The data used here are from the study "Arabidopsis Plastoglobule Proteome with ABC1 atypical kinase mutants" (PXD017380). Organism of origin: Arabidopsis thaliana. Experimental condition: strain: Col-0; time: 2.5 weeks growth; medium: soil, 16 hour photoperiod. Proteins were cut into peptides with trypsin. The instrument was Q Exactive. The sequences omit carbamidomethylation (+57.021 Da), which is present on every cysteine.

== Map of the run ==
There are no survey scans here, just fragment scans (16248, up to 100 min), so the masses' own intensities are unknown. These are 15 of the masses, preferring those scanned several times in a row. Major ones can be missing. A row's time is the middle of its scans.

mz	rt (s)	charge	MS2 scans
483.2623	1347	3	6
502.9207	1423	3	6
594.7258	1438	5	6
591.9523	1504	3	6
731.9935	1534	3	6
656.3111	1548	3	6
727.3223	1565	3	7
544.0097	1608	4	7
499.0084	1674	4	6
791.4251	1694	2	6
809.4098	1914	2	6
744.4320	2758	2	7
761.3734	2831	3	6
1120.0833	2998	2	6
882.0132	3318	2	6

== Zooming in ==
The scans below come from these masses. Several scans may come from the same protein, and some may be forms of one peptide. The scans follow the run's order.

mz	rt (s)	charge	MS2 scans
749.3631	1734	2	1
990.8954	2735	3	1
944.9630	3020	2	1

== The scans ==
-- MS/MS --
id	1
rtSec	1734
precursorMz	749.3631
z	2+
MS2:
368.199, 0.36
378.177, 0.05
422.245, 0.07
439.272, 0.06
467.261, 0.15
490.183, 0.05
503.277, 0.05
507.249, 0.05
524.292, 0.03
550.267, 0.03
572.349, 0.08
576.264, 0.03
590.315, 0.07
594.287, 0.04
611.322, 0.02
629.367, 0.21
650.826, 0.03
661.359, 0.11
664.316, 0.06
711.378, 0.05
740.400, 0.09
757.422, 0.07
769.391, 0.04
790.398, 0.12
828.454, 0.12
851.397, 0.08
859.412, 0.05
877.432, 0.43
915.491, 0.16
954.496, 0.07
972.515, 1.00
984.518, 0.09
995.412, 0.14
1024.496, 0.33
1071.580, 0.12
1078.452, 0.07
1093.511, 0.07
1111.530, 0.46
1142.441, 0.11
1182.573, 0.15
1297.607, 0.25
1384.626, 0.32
Match: ISDASFSEASSATPK, 99%
Matched peaks: 503.277 -> y5; 590.315 -> y6; 661.359 -> y7; 790.398 -> y8; 877.432 -> y9; 1024.496 -> y10; 1111.530 -> y11; 1182.573 -> y12; 1297.607 -> y13; 1384.626 -> y14; 859.412 -> y9-H2O; 1093.511 -> y11-H2O

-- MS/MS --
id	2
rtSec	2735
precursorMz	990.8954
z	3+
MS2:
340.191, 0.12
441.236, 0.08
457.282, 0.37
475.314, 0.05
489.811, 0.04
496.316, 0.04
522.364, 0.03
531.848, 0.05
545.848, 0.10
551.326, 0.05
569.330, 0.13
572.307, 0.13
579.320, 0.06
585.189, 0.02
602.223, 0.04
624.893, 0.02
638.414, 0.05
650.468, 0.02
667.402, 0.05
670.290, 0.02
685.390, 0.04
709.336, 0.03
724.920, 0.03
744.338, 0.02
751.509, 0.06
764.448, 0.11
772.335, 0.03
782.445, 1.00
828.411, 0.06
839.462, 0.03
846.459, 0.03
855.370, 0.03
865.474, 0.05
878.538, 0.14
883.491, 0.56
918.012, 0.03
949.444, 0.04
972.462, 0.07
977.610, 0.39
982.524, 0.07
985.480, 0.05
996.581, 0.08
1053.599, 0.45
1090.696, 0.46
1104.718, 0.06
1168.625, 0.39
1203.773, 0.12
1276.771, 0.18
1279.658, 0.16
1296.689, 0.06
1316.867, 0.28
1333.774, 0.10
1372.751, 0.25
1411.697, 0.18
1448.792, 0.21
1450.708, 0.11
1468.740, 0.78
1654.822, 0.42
Match: LIPEITKPVLVLWGDQDGLTPLDGPVGK, 99%
Matched peaks: 457.282 -> y5; 572.307 -> y6; 685.390 -> y7; 782.445 -> y8; 883.491 -> y9; 996.581 -> y10; 1053.599 -> y11; 1168.625 -> y12; 1296.689 -> y13; 1411.697 -> y14; 1468.740 -> y15; 1654.822 -> y16; 1372.751 -> y26++; 667.402 -> b6; 496.316 -> b9++; 1104.718 -> b10; 1203.773 -> b11; 1316.867 -> b12; 865.474 -> y9-H2O; 1279.658 -> y13-NH3; 1450.708 -> y15-H2O; 340.191 -> internal-IPE; 441.236 -> internal-PEIT; 522.364 -> internal-PVLVL; 569.330 -> internal-PEITK; 579.320 -> internal-PLDGPV

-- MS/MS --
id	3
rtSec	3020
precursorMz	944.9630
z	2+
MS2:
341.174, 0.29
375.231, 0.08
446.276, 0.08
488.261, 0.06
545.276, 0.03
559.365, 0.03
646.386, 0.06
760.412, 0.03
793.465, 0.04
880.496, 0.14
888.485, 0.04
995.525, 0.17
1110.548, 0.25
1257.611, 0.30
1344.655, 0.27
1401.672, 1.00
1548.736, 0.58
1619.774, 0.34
Match: [Acetyl]-AGVAFGSFDDSFSLASLR, 99%
Matched peaks: 375.231 -> y3; 446.276 -> y4; 559.365 -> y5; 646.386 -> y6; 793.465 -> y7; 880.496 -> y8; 995.525 -> y9; 1110.548 -> y10; 1257.611 -> y11; 1344.655 -> y12; 1401.672 -> y13; 1548.736 -> y14; 1619.774 -> y15; 488.261 -> b5; 545.276 -> b6

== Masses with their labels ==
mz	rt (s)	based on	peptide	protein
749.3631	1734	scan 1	ISDASFSEASSATPK	AHASS1
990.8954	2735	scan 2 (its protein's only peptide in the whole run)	LIPEITKPVLVLWGDQDGLTPLDGPVGK	CLD1 (rests on one peptide)
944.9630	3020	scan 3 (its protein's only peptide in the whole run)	[Acetyl]-AGVAFGSFDDSFSLASLR	TIP2-1 (rests on one peptide)